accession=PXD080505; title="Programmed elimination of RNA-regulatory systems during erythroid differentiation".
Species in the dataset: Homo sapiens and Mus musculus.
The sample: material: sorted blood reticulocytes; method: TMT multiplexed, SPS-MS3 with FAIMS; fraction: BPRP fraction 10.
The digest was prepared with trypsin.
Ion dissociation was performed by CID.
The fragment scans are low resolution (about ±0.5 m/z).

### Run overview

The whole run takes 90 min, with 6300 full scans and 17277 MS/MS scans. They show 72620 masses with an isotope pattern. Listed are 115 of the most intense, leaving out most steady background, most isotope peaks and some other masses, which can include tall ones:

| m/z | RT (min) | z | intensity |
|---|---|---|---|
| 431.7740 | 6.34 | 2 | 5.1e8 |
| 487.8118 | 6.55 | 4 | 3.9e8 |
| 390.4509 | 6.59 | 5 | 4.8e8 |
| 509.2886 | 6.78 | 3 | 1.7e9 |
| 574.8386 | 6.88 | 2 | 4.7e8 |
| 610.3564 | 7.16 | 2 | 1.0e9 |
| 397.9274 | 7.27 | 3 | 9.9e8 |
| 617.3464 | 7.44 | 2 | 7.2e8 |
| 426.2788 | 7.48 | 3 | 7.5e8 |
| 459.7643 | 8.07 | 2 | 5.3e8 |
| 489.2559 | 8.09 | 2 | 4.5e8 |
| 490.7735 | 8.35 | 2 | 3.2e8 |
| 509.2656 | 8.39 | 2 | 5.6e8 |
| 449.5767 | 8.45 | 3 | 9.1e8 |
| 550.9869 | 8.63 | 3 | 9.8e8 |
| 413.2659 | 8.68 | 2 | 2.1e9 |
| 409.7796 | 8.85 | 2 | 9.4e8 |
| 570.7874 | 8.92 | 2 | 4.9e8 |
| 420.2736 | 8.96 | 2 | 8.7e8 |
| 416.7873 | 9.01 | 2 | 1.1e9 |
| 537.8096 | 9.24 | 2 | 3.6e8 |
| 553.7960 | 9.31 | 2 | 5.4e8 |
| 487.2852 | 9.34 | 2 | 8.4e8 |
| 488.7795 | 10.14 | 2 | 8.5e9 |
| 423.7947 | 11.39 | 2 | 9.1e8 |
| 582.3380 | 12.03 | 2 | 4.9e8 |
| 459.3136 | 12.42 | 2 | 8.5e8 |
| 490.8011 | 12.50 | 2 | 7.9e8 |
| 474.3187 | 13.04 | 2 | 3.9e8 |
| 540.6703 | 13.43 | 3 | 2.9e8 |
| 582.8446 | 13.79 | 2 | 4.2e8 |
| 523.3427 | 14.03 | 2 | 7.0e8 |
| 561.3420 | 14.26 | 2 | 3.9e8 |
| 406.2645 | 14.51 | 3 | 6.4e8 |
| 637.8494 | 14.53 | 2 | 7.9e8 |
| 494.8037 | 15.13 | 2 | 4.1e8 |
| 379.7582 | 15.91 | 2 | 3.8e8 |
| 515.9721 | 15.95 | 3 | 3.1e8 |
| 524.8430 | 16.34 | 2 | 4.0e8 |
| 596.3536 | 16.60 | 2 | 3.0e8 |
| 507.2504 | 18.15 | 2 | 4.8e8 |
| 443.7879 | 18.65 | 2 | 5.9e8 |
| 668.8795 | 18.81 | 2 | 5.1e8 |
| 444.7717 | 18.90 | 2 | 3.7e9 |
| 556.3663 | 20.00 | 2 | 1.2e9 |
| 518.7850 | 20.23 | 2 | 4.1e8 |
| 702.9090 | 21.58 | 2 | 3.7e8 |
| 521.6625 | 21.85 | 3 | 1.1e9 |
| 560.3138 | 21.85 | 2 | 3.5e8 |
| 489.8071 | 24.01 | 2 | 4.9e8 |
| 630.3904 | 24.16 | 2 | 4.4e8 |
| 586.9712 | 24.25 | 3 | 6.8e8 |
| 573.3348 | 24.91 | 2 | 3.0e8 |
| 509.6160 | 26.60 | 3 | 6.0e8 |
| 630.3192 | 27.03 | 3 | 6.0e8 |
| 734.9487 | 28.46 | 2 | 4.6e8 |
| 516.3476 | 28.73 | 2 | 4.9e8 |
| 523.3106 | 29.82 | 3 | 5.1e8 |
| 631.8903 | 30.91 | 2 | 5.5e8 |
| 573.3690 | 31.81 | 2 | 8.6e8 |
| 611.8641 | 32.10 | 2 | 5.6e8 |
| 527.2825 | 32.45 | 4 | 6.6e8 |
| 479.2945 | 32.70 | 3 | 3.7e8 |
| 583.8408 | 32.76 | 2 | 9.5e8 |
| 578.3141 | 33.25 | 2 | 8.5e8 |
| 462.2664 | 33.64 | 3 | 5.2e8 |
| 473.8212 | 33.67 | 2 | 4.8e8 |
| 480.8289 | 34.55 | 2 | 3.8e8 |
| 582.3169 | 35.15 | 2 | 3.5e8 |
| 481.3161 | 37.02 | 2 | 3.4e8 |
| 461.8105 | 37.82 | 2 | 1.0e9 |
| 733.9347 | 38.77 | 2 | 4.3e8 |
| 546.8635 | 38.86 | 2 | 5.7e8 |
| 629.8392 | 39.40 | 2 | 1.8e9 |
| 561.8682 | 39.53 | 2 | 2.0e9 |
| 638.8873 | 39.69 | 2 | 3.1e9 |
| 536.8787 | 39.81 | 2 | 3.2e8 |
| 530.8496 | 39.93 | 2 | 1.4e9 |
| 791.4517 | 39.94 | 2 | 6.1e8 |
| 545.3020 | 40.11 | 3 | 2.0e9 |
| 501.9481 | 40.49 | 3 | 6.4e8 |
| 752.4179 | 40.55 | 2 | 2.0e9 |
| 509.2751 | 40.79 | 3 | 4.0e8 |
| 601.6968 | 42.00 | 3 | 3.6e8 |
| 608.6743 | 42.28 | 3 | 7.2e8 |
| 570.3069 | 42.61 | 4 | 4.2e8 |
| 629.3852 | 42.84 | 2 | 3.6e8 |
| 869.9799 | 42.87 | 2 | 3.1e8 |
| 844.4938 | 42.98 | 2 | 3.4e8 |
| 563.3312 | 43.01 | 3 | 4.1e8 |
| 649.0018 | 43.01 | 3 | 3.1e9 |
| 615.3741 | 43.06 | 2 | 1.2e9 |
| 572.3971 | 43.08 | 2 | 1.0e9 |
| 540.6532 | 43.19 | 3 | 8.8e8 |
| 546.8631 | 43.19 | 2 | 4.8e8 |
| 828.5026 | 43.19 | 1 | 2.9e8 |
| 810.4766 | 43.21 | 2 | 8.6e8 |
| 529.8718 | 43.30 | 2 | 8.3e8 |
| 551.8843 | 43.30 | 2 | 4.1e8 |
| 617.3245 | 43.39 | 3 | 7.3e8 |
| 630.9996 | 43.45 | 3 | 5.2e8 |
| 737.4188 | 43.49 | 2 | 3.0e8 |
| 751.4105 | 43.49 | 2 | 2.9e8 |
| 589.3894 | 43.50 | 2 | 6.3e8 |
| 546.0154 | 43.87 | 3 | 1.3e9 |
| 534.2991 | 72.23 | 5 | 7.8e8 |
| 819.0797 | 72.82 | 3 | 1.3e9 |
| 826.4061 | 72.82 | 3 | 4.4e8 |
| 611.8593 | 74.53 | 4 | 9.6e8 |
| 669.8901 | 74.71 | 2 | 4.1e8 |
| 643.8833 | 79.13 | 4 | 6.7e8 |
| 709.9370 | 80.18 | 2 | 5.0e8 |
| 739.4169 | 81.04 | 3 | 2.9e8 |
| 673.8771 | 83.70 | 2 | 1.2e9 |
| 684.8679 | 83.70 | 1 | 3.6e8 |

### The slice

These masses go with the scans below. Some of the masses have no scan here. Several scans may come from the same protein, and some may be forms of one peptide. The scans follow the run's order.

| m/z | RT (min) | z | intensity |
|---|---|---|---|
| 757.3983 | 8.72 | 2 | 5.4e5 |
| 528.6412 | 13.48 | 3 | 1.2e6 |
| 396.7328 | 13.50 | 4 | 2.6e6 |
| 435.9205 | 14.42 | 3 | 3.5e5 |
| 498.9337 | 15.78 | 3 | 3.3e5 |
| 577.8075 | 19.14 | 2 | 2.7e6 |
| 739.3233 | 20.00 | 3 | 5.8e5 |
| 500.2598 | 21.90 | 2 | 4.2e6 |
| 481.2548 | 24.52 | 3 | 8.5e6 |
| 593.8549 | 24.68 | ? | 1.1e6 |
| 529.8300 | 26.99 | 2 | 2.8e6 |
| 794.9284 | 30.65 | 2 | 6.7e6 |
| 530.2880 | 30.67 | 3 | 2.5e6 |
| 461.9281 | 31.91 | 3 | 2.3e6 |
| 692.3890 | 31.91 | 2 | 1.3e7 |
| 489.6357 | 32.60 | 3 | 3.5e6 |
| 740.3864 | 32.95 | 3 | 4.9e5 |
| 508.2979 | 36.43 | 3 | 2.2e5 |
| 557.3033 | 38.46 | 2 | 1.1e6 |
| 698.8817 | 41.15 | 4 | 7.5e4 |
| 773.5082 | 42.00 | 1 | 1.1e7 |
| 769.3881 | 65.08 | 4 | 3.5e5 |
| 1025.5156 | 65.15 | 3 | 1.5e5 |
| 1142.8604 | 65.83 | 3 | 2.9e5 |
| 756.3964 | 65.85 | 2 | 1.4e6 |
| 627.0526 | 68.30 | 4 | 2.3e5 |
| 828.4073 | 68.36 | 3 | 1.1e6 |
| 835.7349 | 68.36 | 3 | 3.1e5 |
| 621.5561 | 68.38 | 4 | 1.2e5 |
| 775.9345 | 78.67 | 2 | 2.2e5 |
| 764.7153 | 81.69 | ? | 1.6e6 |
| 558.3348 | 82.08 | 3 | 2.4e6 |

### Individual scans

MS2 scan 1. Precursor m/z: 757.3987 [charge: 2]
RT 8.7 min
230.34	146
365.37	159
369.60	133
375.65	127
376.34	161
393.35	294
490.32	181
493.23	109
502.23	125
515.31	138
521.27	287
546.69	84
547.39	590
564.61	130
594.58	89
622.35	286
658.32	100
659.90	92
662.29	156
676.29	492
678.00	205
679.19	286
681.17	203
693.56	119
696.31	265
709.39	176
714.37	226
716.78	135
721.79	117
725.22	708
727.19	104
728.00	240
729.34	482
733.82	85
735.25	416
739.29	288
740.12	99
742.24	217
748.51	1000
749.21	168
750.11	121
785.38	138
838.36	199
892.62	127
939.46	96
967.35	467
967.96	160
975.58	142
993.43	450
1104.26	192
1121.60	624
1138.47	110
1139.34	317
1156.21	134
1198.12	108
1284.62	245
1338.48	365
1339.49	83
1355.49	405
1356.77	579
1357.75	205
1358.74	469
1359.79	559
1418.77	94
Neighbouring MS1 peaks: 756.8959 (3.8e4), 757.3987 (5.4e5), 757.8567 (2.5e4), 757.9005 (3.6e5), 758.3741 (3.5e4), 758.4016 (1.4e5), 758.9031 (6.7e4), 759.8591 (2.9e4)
Sequence: [+229.1629]-YQTSEEGNK[+229.1629] - 99%
Fragment matches:
precursor-H2O++	748.51
y8+	1121.60
y3+	547.39
y4+	676.29
b6+	967.35
y7+	993.43
b1+	393.35
b2+	521.27
b3+	622.35
b5+	838.36
y2+	490.32
b4+	709.39
y1+	376.34
a1+	365.37
y7-H2O+	975.58
y6+	892.62
b8+	1138.47
a2+	493.23
y4-H2O+	658.32

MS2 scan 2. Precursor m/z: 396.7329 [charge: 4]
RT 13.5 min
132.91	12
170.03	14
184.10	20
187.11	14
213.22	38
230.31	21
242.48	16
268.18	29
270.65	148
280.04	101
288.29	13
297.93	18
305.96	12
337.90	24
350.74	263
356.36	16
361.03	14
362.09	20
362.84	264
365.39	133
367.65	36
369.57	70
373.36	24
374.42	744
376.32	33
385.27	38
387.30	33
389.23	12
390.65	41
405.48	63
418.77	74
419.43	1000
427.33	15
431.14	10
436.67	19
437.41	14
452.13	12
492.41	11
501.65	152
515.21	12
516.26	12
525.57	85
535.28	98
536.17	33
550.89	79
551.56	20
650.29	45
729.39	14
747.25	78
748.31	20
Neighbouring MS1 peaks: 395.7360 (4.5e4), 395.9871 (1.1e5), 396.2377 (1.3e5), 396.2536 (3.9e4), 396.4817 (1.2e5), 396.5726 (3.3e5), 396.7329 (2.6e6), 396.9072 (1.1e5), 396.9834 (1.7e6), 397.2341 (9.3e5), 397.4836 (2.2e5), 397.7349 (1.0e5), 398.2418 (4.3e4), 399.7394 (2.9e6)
Sequence: [+229.1629]-HK[+229.1629]LPDC[+57.0215]SLR - 99%
Fragment matches:
b3++	419.43
y6++	374.42
b2++	362.84
b5+++	350.74
y6-H2O++	365.39
y4+	535.28
b5++	525.57
y6+	747.25
y5+	650.29
y4+ 13C	536.17
y4++	268.18
y6+ 13C	748.31

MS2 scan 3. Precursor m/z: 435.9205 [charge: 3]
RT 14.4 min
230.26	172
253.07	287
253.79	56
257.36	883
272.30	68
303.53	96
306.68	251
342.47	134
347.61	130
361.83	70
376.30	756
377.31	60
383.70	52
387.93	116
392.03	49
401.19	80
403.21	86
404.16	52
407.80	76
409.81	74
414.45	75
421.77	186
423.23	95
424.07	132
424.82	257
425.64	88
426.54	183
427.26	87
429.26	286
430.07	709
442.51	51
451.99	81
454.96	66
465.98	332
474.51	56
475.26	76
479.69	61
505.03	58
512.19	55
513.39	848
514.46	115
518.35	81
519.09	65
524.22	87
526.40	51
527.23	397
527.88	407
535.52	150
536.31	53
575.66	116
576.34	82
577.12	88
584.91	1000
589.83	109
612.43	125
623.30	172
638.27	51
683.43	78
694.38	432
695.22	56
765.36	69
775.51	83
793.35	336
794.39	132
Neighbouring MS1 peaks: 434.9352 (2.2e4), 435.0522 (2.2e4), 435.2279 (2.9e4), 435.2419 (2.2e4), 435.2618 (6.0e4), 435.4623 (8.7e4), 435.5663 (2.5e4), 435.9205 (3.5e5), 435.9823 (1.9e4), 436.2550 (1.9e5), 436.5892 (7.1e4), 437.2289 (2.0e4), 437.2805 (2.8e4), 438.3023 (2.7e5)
Sequence: HDGITVAVHK[+229.1629] - 99%
Fragment matches:
y9++	584.91
y2++	257.36
y2+	513.39
y1+	376.30
precursor-H2O+++	430.07
b7+	694.38
y8++	527.23
b8+	793.35
b9++	465.98
b2+	253.07
y3++	306.68
b6+	623.30
y4++	342.47
b8+ 13C	794.39
b7++	347.61
y3+	612.43
y2+ 13C	514.46
b4+	423.23
b5+	524.22
y4+	683.43
y1+ 13C	377.31
b7+ 13C	695.22
y6++	442.51

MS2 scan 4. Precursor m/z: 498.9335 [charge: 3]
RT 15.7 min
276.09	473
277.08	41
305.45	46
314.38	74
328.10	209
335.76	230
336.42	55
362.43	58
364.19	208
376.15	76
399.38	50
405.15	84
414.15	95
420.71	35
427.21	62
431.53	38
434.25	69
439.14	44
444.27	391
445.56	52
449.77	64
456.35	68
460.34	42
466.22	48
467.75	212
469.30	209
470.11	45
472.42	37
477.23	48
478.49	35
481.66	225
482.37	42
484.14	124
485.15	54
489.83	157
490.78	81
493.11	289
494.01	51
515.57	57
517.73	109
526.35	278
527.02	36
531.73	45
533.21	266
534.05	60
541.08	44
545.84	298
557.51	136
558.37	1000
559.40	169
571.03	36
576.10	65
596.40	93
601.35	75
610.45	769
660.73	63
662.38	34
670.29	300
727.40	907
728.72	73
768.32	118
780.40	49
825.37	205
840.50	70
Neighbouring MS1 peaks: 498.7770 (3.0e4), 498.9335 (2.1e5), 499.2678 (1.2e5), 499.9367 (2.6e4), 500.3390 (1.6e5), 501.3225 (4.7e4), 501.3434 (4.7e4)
Sequence: [+229.1629]-VDNPLGHQETR - 99%
Fragment matches:
b3+	558.37
y6+	727.40
b9++	610.45
y2+	276.09
b2+	444.27
y5+	670.29
b8++	545.84
precursor-H2O+++	493.11
y9++	526.35
y4+	533.21
y5++	335.76
b7++	481.66
y8++	469.30
y6++	364.19
b6+	825.37
b3+ 13C	559.40
b5+	768.32
y3+	405.15
y7+	840.50
y4+ 13C	534.05
y7++	420.71

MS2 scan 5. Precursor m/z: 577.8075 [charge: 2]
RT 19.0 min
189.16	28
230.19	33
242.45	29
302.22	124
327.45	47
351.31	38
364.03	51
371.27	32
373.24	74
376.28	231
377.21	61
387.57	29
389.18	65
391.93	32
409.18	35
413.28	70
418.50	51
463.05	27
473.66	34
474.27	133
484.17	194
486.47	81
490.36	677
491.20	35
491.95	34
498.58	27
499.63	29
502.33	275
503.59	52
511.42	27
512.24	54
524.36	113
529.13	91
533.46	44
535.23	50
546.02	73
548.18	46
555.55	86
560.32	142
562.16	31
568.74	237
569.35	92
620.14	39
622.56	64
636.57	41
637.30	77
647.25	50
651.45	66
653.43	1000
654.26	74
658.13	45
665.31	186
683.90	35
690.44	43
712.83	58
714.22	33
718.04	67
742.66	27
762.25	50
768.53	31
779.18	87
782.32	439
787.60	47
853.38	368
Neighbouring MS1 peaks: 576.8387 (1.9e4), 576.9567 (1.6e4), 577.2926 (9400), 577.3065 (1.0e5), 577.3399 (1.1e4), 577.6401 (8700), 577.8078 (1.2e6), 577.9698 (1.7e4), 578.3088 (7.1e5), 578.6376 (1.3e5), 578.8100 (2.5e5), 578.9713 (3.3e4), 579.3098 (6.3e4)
Sequence: MGIAEYNK[+229.1629] - 99%
Fragment matches:
y3+	653.43
y2+	490.36
y4+	782.32
y5+	853.38
b5+	502.33
precursor-H2O++	568.74
y1+	376.28
b5-H2O+ or y6++	484.17
b6+	665.31
a5+	474.27
b3+	302.22
a6+	637.30
b4+	373.24
y3+ 13C	654.26
y1+ 13C	377.21
b7-NH3+	762.25
b6-H2O+	647.25
y2+ 13C	491.20
b2+	189.16

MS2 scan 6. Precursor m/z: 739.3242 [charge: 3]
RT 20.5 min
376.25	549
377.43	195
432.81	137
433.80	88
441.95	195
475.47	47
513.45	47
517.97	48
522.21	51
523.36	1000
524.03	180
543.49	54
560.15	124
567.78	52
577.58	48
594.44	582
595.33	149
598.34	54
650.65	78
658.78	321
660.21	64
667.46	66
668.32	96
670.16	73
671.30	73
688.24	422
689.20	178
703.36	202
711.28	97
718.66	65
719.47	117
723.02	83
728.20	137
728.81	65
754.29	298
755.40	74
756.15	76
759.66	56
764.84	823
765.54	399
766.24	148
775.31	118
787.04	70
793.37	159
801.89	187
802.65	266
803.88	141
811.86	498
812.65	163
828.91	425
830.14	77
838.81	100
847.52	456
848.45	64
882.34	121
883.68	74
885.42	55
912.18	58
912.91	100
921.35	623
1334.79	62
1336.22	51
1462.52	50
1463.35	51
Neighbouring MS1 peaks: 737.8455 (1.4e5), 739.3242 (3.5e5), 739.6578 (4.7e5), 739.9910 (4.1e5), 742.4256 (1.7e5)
Sequence: QC[+57.0215]SPSQGPC[+57.0215]C[+57.0215]TAQC[+57.0215]AFK[+229.1629] - 90%
Fragment matches:
y2+	523.36
y11++	764.84
y3+	594.44
y1+	376.25
b14++	811.86
b15++	847.52
y12++	828.91
b6+	688.24
b12-H2O++	658.78
y4+	754.29
y5++	441.95
y1+ 13C	377.43
b6+ 13C	689.20
y3+ 13C	595.33
b5+	560.15
y5+	882.34
b13-H2O++	723.02
y4+ 13C	755.40
b6-NH3+	671.30
b6-H2O+	670.16
b13+ 13C	1463.35
b13+	1462.52

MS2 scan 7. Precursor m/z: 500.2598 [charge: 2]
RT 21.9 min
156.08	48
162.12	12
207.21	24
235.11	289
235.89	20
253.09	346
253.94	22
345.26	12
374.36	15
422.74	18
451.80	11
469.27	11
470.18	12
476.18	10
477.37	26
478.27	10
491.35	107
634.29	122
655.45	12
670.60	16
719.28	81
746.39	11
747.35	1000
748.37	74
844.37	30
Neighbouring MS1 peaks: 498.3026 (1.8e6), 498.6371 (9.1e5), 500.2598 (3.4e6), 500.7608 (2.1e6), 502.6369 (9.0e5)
Sequence: [+229.1629]-DMTGLPH - 99%
Fragment matches:
b5+	747.35
y2+	253.09
y2-H2O+	235.11
b4+	634.29
precursor-H2O++	491.35
a5+	719.28
b5+ 13C	748.37
y1+	156.08
b6+	844.37
b2+	476.18

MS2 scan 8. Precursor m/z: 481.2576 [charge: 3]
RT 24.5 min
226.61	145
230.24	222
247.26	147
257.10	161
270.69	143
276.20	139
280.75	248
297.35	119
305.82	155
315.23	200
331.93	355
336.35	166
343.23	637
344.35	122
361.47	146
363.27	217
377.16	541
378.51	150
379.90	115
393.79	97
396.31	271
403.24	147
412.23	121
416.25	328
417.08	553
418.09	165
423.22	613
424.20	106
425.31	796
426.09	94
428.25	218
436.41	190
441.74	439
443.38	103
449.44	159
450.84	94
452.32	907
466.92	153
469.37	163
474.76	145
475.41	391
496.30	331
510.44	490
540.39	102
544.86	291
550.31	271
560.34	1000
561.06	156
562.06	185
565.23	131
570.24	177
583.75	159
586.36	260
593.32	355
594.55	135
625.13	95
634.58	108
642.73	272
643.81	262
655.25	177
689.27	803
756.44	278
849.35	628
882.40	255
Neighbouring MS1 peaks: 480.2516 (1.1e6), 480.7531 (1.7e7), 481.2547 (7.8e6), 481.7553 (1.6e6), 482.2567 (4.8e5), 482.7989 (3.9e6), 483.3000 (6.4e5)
Sequence: [+229.1629]-LHIC[+57.0215]EHFTR - 99%
Fragment matches:
y4+	560.34
a2+	452.32
y5+	689.27
y6++	425.31
b1+	343.23
y6+	849.35
y3+	423.22
b4++	377.16
b6++	510.44
b5++	441.74
precursor-H2O+++	475.41
b3+	593.32
y8++	550.31
b5+	882.40
y4++	280.75
a1+	315.23
b7++	583.75
y2+	276.20
b3++	297.35
b8++	634.58
y3+ 13C	424.20

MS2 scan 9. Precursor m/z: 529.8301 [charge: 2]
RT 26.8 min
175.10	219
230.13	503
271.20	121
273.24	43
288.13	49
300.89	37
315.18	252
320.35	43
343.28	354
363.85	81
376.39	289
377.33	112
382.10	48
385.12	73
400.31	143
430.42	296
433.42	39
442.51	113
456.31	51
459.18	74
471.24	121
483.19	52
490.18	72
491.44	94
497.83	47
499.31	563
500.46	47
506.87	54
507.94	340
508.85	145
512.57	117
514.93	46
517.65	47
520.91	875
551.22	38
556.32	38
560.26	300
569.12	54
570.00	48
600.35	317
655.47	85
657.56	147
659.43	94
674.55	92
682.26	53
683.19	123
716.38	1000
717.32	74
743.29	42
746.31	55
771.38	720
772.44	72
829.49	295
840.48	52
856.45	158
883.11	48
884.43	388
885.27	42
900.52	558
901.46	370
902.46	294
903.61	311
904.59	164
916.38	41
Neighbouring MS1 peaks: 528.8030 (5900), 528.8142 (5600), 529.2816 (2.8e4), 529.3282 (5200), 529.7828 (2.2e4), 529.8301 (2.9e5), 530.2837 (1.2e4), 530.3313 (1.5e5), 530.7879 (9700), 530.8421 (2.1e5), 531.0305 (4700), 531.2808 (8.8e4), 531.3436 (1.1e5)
Sequence: [+229.1629]-LGVTGNIR - 99%
Fragment matches:
y7+	716.38
precursor-H2O++	520.91
b6+	771.38
b3+	499.31
y4++	230.13
b7+	884.43
b1+	343.28
b4+	600.35
y5+	560.26
a1+	315.18
y1+	175.10
b2+	400.31
a3+	471.24
y2-NH3+	271.20
y6+	659.43
y4+	459.18
y7+ 13C	717.32
y3-NH3+	385.12
b6+ 13C	772.44
y2+	288.13
b3+ 13C	500.46
b7+ 13C	885.27

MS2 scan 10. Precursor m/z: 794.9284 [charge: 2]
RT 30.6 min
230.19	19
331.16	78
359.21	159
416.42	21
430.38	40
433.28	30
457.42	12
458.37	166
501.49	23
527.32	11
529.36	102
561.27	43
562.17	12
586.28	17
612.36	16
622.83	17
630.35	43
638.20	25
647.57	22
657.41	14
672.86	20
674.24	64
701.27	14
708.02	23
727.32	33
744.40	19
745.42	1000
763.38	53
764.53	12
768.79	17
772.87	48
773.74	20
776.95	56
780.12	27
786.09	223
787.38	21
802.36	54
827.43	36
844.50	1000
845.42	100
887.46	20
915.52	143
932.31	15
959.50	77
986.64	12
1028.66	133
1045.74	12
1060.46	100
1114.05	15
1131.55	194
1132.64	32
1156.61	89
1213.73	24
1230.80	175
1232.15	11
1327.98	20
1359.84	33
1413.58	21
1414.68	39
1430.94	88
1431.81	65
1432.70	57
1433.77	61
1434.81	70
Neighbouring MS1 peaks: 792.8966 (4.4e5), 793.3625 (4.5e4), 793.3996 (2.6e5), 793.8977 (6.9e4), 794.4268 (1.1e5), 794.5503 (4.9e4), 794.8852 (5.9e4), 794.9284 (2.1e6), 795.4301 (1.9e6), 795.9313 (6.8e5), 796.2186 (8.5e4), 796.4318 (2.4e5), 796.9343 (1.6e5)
Sequence: [+229.1629]-EVATDGLLQGNSR - 99%
Fragment matches:
b5+	745.42
y8+	844.50
precursor-H2O++	786.09
y11+	1131.55
y12+	1230.80
b2+	458.37
b1+	359.21
b7+	915.52
b8+	1028.66
b3+	529.36
y8+ 13C	845.42
y10+	1060.46
b9+	1156.61
a1+	331.16
y9+	959.50
y6+	674.24
b6+	802.36
b4+	630.35
y5+	561.27
a2+	430.38
b12+	1414.68
y8-NH3+	827.43
b5-H2O+	727.32
y11+ 13C	1132.64
y4+	433.28
y7+	787.38
b4-H2O+	612.36
y5+ 13C	562.17

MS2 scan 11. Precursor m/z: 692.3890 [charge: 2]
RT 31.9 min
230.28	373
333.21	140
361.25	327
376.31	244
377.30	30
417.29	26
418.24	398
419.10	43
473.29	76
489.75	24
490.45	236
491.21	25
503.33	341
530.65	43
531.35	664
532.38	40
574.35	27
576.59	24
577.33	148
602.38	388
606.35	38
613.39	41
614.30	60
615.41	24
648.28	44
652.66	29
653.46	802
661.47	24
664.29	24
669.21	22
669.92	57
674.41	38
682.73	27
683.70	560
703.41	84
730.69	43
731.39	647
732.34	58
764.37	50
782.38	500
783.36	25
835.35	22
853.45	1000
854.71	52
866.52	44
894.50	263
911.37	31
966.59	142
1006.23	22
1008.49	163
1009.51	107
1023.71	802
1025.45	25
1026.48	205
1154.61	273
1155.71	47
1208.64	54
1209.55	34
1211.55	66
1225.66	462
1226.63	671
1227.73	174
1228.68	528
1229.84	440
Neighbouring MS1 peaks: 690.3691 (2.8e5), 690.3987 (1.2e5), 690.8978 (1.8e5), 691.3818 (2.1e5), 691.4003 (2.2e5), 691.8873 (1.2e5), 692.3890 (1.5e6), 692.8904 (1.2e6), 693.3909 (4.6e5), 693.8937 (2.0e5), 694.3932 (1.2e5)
Relative to scan 5, the neutral mass is about 229.16 Da heavier. The peaks in common include scan 5's y1+, y2+, y3+, y4+ and y5+. Moved by the same mass: that scan's b2+ to 418.24, b3+ to 531.35, b4+ to 602.38, b5+ to 731.39, b6+ to 894.50.
Sequence: [+229.1629]-MGIAEYNK[+229.1629] - 99%
Fragment matches:
y5+	853.45
y3+	653.46
y7+	1023.71
b3+	531.35
b5+	731.39
precursor-H2O++	683.70
y4+	782.38
b2+	418.24
b4+	602.38
a3+	503.33
b1+	361.25
b6+	894.50
y1+	376.31
y2+	490.45
b7+	1008.49
y6+	966.59
a1+	333.21
b7+ 13C	1009.51
a5+	703.41
y2-NH3+	473.29
b5+ 13C	732.34
y4-H2O+	764.37
a6+	866.52
b2+ 13C	419.10
b3+ 13C	532.38
y1+ 13C	377.30
a4+	574.35
y4+ 13C	783.36

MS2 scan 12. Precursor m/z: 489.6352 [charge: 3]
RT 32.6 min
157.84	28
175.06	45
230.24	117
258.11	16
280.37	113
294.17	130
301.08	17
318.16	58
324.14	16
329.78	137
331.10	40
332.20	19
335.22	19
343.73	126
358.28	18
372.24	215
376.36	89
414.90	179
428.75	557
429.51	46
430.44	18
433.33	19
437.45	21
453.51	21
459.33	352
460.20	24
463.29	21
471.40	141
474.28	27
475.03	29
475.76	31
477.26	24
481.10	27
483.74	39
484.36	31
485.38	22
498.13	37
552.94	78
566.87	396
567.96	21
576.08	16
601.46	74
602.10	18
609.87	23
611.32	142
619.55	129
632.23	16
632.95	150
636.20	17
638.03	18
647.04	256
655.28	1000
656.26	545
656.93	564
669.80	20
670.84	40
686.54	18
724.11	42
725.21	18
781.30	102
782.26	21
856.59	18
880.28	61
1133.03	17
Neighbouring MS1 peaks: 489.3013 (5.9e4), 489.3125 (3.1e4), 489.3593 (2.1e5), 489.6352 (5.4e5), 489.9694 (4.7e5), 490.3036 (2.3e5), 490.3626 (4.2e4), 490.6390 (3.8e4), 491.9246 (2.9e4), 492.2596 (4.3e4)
Sequence: [+229.1629]-K[+229.1629]VGILYC[+57.0215]R - 99%
Fragment matches:
b4++	428.75
b6++	566.87
b7++	647.04
b3++	372.24
y4+	611.32
b1++	294.17
b2++	343.73
y6+	781.30
y7+	880.28
y1+	175.06
y5+	724.11
precursor-H2O+++	483.74
y3+	498.13
y3-NH3+	481.10
y6+ 13C	782.26
b4+	856.59
y5+ 13C	725.21

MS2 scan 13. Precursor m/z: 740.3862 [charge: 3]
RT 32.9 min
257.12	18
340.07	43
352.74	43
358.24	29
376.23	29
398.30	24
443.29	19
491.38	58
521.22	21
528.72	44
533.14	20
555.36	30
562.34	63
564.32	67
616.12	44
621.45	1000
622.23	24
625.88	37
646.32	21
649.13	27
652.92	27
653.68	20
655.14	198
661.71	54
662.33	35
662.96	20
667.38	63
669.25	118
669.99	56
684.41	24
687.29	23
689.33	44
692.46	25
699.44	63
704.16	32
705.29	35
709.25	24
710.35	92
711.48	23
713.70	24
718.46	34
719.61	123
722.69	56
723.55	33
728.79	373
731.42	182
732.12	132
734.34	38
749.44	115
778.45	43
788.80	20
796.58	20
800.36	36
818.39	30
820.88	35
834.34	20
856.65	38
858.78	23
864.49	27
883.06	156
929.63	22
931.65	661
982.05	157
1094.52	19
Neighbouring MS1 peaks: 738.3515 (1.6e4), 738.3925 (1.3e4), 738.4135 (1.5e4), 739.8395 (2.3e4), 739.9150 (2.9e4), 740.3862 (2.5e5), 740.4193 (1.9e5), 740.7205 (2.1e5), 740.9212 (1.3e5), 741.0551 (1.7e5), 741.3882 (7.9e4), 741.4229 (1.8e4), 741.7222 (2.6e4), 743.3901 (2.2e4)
Sequence: QQTPPGLC[+57.0215]PLAGNSVHADK[+229.1629] - 99%
Fragment matches:
y16++	931.65
y17+++	655.14
y17++	982.05
y15++	883.06
y11++	669.25
y12++	749.44
y9++	564.32
y3+	562.34
y4+	699.44
y2+	491.38
y1+	376.23
b3+	358.24
b8-H2O+	864.49
b2+	257.12

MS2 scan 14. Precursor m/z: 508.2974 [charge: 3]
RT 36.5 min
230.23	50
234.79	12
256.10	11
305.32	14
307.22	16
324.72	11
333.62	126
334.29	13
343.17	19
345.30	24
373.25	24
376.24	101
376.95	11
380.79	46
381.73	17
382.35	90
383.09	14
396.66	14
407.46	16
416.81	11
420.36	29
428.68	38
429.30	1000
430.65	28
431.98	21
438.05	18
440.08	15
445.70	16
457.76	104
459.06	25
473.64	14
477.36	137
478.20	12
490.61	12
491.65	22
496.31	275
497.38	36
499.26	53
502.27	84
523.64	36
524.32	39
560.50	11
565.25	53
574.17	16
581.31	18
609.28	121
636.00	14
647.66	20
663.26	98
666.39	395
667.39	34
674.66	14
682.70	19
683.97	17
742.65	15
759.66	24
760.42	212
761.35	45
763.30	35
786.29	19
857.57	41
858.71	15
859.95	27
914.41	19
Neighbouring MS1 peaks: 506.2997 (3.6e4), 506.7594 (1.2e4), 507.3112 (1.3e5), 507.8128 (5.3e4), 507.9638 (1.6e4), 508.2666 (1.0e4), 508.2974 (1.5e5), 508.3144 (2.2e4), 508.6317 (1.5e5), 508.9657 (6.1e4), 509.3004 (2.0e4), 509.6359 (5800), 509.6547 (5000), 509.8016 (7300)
Sequence: [+229.1629]-EHLGPPWTK[+229.1629] - 99%
Fragment matches:
y5++	429.30
b4+	666.39
b2+	496.31
y4+	760.42
y2+	477.36
b4++	333.62
b3+	609.28
y6++	457.76
y1+	376.24
y3+	663.26
b5++	382.35
precursor-H2O+++	502.27
y4++	380.79
y4+ 13C	761.35
y5+	857.57
b2+ 13C	497.38
b5+	763.30
b4+ 13C	667.39
y5-H2O++	420.36
b6++	430.65
b5-H2O++	373.25
y5+ 13C	858.71
y2+ 13C	478.20

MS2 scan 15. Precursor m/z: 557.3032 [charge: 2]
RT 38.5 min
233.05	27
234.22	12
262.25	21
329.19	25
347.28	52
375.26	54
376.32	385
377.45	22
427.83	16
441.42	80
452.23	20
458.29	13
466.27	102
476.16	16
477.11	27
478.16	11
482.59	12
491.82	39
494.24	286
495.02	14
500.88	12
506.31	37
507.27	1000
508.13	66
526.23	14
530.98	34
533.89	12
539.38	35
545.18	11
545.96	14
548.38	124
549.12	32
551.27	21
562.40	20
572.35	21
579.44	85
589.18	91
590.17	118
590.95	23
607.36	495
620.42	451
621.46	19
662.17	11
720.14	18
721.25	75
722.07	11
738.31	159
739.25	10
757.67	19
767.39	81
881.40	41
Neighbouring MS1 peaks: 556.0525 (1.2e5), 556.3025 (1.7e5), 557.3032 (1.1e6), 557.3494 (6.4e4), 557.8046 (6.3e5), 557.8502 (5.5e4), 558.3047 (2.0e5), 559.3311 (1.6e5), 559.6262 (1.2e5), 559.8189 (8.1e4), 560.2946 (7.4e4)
Sequence: MTNFIMK[+229.1629] - 99%
Fragment matches:
y2+	507.27
b5+	607.36
y3+	620.42
y1+	376.32
b4+	494.24
b6+	738.31
precursor-H2O++	548.38
b5-NH3+	590.17
a4+	466.27
b5-H2O+	589.18
y4+	767.39
y5++	441.42
b6-NH3+	721.25
y2+ 13C	508.13
b3+	347.28
y5+	881.40
y6++	491.82
b2+	233.05
b4-NH3+	477.11
b3-H2O+	329.19
y1+ 13C	377.45
y3+ 13C	621.46
b6-NH3+ 13C	722.07
b4-NH3+ 13C	478.16
b6+ 13C	739.25

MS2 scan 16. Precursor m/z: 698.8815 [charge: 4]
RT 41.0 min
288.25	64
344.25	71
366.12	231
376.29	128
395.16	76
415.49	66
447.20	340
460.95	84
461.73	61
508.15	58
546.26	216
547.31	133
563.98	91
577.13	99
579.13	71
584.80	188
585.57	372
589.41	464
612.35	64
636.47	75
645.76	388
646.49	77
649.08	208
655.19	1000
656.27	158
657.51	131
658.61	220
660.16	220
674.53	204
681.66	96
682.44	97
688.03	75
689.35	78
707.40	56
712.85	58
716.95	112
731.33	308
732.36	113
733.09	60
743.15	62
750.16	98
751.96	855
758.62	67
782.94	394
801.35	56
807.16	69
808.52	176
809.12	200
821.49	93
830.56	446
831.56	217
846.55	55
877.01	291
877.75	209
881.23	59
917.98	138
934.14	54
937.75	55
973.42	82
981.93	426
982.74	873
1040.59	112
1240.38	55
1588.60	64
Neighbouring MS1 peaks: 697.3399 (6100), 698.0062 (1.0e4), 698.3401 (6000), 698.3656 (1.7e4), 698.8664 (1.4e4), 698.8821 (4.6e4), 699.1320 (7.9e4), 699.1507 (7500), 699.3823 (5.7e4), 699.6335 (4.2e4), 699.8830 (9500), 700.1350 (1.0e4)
Sequence: [+229.1629]-NTSQAVPLHLAC[+57.0215]QQGHFQVAK[+229.1629] - 99%
Fragment matches:
y15+++	655.19
y11++	751.96
b9++	589.41
b6+	830.56
y15++	981.93
b19+++	782.94
b10++	645.76
y2+	447.20
b5+	731.33
y13++	877.01
b5++	366.12
b4+	660.16
b6+ 13C	831.56
y3+	546.26
y4+	674.53
y12++	808.52
b15++	917.98
y1+	376.29
b5+ 13C	732.36
b8+	1040.59
b11++	681.66
y5+	821.49
y9++	636.47
y16+++	688.03
b1+	344.25
y7++	508.15

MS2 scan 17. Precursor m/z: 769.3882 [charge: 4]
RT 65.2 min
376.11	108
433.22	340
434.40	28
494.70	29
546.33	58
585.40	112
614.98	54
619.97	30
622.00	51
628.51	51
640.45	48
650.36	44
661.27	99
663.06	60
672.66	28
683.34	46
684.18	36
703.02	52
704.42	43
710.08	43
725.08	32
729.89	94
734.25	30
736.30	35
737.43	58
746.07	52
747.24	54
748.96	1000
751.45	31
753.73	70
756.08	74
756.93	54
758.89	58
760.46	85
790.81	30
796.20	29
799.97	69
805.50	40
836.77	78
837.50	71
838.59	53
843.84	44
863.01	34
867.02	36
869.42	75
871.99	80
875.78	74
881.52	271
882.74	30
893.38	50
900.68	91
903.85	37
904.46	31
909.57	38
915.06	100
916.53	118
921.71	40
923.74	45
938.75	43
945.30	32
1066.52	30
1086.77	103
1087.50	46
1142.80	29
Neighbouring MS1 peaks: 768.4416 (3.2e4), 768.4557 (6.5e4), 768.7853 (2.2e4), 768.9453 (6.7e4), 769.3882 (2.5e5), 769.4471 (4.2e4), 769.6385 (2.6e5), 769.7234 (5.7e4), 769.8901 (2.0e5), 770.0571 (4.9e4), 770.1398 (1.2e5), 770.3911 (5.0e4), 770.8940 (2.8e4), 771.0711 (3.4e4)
Sequence: [+229.1629]-SMTAGESLYSSQNSSSPEVIEDIGK[+229.1629] - 90%
Fragment matches:
y2+	433.22
b9++	585.40
y1+	376.11
b19++	1086.77
b16-H2O++	915.06
y4+	661.27
y3+	546.33
b7+	893.38
y2+ 13C	434.40

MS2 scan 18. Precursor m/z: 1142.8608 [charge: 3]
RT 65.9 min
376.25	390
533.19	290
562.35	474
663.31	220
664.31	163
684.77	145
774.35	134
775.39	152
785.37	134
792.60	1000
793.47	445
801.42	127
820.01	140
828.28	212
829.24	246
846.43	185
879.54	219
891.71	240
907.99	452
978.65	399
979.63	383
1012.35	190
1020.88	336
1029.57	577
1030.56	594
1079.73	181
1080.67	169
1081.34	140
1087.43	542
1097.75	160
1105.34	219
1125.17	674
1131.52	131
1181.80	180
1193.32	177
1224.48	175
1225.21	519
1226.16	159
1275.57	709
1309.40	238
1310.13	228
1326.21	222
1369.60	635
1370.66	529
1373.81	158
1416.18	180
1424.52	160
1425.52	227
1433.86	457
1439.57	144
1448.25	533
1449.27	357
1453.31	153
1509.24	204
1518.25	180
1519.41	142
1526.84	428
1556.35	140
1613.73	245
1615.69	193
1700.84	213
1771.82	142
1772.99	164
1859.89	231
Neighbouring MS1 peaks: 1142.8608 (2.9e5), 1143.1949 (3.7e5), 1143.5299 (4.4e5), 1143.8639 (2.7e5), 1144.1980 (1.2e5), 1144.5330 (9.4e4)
Sequence: QTSTDPFTTSSTDPFSASSNSSNTSVETWK[+229.1629] - 99%
Fragment matches:
y4+	792.60
y22++	1275.57
b13+	1369.60
b20++	1030.56
y17++	1029.57
y18++	1087.43
b13+ 13C	1370.66
y2+	562.35
y4+ 13C	793.47
y6+	978.65
y1+	376.25
b5+	533.19
b15+	1613.73
y5+	891.71
y3+	663.31
b16+	1700.84
y7+	1079.73
y21++	1224.48
b17+ 13C	1772.99
b27-H2O++	1373.81
y4-NH3+	775.39
b17+	1771.82

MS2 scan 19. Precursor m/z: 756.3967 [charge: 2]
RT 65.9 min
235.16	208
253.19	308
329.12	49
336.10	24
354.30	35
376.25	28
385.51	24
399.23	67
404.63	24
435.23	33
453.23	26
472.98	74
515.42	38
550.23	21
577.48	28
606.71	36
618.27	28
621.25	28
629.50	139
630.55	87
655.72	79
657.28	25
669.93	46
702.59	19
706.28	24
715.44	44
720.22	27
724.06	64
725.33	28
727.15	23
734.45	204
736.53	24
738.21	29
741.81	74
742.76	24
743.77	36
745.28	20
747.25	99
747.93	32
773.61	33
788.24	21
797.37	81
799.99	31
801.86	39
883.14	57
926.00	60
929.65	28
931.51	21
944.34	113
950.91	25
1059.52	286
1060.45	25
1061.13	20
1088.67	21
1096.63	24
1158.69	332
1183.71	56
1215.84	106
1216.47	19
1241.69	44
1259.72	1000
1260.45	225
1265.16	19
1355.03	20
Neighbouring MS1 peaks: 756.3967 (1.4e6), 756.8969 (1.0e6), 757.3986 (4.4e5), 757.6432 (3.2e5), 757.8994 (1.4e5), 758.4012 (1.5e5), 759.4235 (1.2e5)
Sequence: [+229.1629]-VWNPAFDVTPH - 99%
Fragment matches:
b9+	1259.72
b8+	1158.69
y2+	253.19
b7+	1059.52
y2-H2O+	235.16
b3+	629.50
b6+	944.34
precursor-H2O++	747.25
b5+	797.37
y10+	1183.71
b1+	329.12
y6+	715.44
b9-H2O+	1241.69
b2+	515.42
y3+	354.30
y4-H2O+	435.23
y4+	453.23
b7+ 13C	1060.45
y5-H2O+	550.23

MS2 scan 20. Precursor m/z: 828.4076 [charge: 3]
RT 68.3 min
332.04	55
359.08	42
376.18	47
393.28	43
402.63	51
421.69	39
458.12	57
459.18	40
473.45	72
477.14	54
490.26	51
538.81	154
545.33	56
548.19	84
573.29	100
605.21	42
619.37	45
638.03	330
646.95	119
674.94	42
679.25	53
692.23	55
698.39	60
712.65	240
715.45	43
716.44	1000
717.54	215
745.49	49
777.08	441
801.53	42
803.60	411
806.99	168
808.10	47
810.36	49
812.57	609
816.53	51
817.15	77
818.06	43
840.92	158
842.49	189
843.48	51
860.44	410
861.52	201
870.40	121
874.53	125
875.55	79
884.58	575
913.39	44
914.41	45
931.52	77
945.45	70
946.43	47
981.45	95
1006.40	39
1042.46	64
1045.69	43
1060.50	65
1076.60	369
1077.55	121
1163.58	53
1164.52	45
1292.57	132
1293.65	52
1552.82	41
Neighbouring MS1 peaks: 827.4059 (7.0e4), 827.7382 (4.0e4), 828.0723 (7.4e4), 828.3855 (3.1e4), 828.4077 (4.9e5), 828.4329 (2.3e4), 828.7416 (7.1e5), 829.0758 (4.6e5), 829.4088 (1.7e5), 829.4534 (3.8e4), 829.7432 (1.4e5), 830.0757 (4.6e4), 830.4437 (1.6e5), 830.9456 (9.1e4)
Sequence: [+229.1629]-DLSSLEAMSEMEAGSPENK[+229.1629] - 99%
Fragment matches:
y4+	716.44
b13++	812.57
b15++	884.58
b12++	777.08
y5+ or b13-H2O++	803.60
y6+	860.44
b8+	1076.60
b10-H2O++	638.03
b11++	712.65
y4+ 13C	717.54
y6+ 13C	861.52
y6-H2O+	842.49
b14++	840.92
b8++	538.81
b10+	1292.57
b6+	874.53
b8+ 13C	1077.55
b10++	646.95
b9-H2O++	573.29
y7+	931.52
b7+	945.45
y8+	1060.50
y4-H2O+	698.39
b3+	545.33
b9+	1163.58
b10+ 13C	1293.65
y2+	490.26
b5+	745.49
b7+ 13C	946.43
y1+	376.18
b9+ 13C	1164.52
y3+	619.37
b12+	1552.82

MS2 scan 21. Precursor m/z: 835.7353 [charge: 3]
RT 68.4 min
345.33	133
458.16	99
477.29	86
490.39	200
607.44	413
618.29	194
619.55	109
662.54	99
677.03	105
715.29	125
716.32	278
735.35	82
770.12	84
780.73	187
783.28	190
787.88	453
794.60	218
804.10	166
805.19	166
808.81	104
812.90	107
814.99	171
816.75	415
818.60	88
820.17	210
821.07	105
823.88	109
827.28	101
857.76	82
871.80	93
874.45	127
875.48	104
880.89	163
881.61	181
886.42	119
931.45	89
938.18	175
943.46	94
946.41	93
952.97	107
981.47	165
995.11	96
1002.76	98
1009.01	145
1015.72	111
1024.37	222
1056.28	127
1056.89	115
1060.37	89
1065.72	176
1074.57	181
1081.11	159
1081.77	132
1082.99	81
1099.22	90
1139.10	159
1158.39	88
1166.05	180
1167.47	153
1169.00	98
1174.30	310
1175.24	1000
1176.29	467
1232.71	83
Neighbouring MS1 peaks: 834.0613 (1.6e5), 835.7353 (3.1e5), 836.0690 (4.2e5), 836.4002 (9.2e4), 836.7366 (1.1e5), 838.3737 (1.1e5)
Against scan 20, this peptide measures about 21.98 Da heavier. Recurring here: scan 20's b6+, y2+, y3+, y4+ and y7+. Moved by the same mass, divided by the ion's charge: that scan's b12++ to 787.88.
Sequence: [+229.1629]-DLSSLEAMSEMEAGSPENK[+229.1629] with a sodium ion in place of a proton (+21.982 Da); the site is not settled - 90%
Fragment matches:
b12++	787.88
y13++	816.75
y9++	607.44
y4+	716.32
y17++	1024.37
y2+	490.39
b18++	1065.72
y14++	880.89
y18++	1081.11
b1+	345.33
b6+	874.45
y11++	715.29
y3+	619.55
b2+	458.16
y7+	931.45

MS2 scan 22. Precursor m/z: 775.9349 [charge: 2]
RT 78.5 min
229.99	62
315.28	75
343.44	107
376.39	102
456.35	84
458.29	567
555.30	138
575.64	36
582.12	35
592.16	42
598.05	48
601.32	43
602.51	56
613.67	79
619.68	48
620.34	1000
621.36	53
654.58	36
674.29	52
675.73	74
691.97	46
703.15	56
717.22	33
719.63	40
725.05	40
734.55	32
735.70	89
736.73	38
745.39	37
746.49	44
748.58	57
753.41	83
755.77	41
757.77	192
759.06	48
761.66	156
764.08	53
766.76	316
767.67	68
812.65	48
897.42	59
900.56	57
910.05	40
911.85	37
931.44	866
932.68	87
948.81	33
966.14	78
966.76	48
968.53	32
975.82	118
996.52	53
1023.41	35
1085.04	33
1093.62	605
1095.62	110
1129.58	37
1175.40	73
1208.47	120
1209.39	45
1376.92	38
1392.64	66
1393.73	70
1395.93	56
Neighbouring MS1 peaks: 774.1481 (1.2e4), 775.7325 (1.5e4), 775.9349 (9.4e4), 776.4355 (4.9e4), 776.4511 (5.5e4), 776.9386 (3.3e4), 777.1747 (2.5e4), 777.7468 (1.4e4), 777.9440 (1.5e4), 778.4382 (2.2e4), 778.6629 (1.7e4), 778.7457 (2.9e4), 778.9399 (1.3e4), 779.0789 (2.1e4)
Sequence: [+229.1629]-IDPFGGDPFK[+229.1629] - 99%
Fragment matches:
y3+	620.34
b7+	931.44
y8+	1093.62
b2+	458.29
precursor-H2O++	766.76
b3+	555.30
y9+	1208.47
b1+	343.44
y1+	376.39
y4+	735.70
a1+	315.28
b9+	1175.40
y3-H2O+	602.51
y7+	996.52
y3+ 13C	621.36
a4+	674.29
y9+ 13C	1209.39
y4+ 13C	736.73

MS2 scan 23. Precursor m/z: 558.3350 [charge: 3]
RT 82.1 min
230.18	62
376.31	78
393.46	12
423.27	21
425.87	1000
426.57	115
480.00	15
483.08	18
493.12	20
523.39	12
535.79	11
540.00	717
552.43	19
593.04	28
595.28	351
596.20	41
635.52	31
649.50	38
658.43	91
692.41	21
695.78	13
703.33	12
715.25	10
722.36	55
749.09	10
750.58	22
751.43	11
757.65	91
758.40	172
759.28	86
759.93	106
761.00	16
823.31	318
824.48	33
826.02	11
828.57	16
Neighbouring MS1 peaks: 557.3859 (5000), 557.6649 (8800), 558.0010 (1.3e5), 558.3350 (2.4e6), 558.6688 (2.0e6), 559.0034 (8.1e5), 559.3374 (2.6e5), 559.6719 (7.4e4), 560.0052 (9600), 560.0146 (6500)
Sequence: [+229.1629]-YSDIDIILLK[+229.1629] plus a sodium ion in place of a proton (+21.982 Da), site not determined - 90%
Fragment matches:
y7++	540.00
b3+	595.28
y1+	376.31
b3+ 13C	596.20
b9++	649.50
b8++	593.04
b5++	423.27

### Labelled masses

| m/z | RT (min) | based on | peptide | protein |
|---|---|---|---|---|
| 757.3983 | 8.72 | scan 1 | [+229.1629]-YQTSEEGNK[+229.1629] | Ankrd27 |
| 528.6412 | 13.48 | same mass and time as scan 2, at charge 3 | [+229.1629]-HK[+229.1629]LPDC[+57.0215]SLR | Tut7 |
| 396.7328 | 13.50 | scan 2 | [+229.1629]-HK[+229.1629]LPDC[+57.0215]SLR | Tut7 |
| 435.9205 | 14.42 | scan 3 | HDGITVAVHK[+229.1629] | Lamtor5 |
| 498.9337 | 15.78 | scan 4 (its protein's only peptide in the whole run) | [+229.1629]-VDNPLGHQETR | Proser3 (rests on one peptide) |
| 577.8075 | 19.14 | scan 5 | MGIAEYNK[+229.1629] | Iars1 |
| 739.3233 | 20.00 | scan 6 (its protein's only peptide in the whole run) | QC[+57.0215]SPSQGPC[+57.0215]C[+57.0215]TAQC[+57.0215]AFK[+229.1629] | Adam10 (rests on one peptide) |
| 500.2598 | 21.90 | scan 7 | [+229.1629]-DMTGLPH | Agfg1 |
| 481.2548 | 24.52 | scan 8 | [+229.1629]-LHIC[+57.0215]EHFTR | Zc3hav1 |
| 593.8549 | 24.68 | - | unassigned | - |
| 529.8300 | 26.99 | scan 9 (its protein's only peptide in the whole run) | [+229.1629]-LGVTGNIR | Prkcd (rests on one peptide) |
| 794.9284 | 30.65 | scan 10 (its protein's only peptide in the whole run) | [+229.1629]-EVATDGLLQGNSR | Fkbp15 (rests on one peptide) |
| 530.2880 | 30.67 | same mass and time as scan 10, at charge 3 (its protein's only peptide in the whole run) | [+229.1629]-EVATDGLLQGNSR | Fkbp15 (rests on one peptide) |
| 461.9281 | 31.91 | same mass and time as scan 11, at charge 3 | [+229.1629]-MGIAEYNK[+229.1629] | Iars1 |
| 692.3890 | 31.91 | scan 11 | [+229.1629]-MGIAEYNK[+229.1629] | Iars1 |
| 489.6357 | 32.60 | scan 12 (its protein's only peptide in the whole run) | [+229.1629]-K[+229.1629]VGILYC[+57.0215]R | Sipa1 (rests on one peptide) |
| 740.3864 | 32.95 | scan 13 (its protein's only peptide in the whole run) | QQTPPGLC[+57.0215]PLAGNSVHADK[+229.1629] | Rexo2 (rests on one peptide) |
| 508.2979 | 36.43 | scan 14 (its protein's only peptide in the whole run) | [+229.1629]-EHLGPPWTK[+229.1629] | Mlkl (rests on one peptide) |
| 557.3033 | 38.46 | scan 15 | MTNFIMK[+229.1629] | Tut7 (or a close relative) |
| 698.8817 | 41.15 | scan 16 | [+229.1629]-NTSQAVPLHLAC[+57.0215]QQGHFQVAK[+229.1629] | Ankrd27 |
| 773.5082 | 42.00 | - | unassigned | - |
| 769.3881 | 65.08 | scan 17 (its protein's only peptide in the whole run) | [+229.1629]-SMTAGESLYSSQNSSSPEVIEDIGK[+229.1629] | Igtp (rests on one peptide) |
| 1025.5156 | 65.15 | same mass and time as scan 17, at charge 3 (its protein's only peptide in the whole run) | [+229.1629]-SMTAGESLYSSQNSSSPEVIEDIGK[+229.1629] | Igtp (rests on one peptide) |
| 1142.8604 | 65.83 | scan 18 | QTSTDPFTTSSTDPFSASSNSSNTSVETWK[+229.1629] | Eps15 |
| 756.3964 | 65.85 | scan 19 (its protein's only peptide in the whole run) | [+229.1629]-VWNPAFDVTPH | Mri1 (rests on one peptide) |
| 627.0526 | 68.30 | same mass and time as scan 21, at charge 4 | [+229.1629]-DLSSLEAMSEMEAGSPENK[+229.1629] with a sodium ion in place of a proton (+21.982 Da); the site is not settled | Tut7 |
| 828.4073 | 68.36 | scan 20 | [+229.1629]-DLSSLEAMSEMEAGSPENK[+229.1629] | Tut7 |
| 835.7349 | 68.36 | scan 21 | [+229.1629]-DLSSLEAMSEMEAGSPENK[+229.1629] plus a sodium ion in place of a proton (+21.982 Da), site not determined | Tut7 |
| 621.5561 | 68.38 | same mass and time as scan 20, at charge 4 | [+229.1629]-DLSSLEAMSEMEAGSPENK[+229.1629] | Tut7 |
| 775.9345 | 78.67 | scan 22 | [+229.1629]-IDPFGGDPFK[+229.1629] | Eps15 |
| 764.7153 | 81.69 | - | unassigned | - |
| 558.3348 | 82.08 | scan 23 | [+229.1629]-YSDIDIILLK[+229.1629] with a sodium ion in place of a proton (+21.982 Da); the site is not settled | Tnpo1 |

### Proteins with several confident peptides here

- Scans 1 and 16: 2 peptides of Ankyrin repeat domain-containing protein 27 (Ankrd27, Q3UMR0). These scans cover residues 773-793 and 991-999 of its 1048 residues.
- Scans 2, 15, 20 and 21: 3 peptides of Terminal uridylyltransferase 7 (Tut7, Q5BLK4). These scans cover residues 158-176, 329-337 and 1292-1298 of its 1491 residues. 1 of the peptides could also come from a close relative.
- Scans 18 and 22: 2 peptides of Epidermal growth factor receptor substrate 15 (Eps15, P42567). These scans cover residues 639-648 and 661-690 of its 897 residues.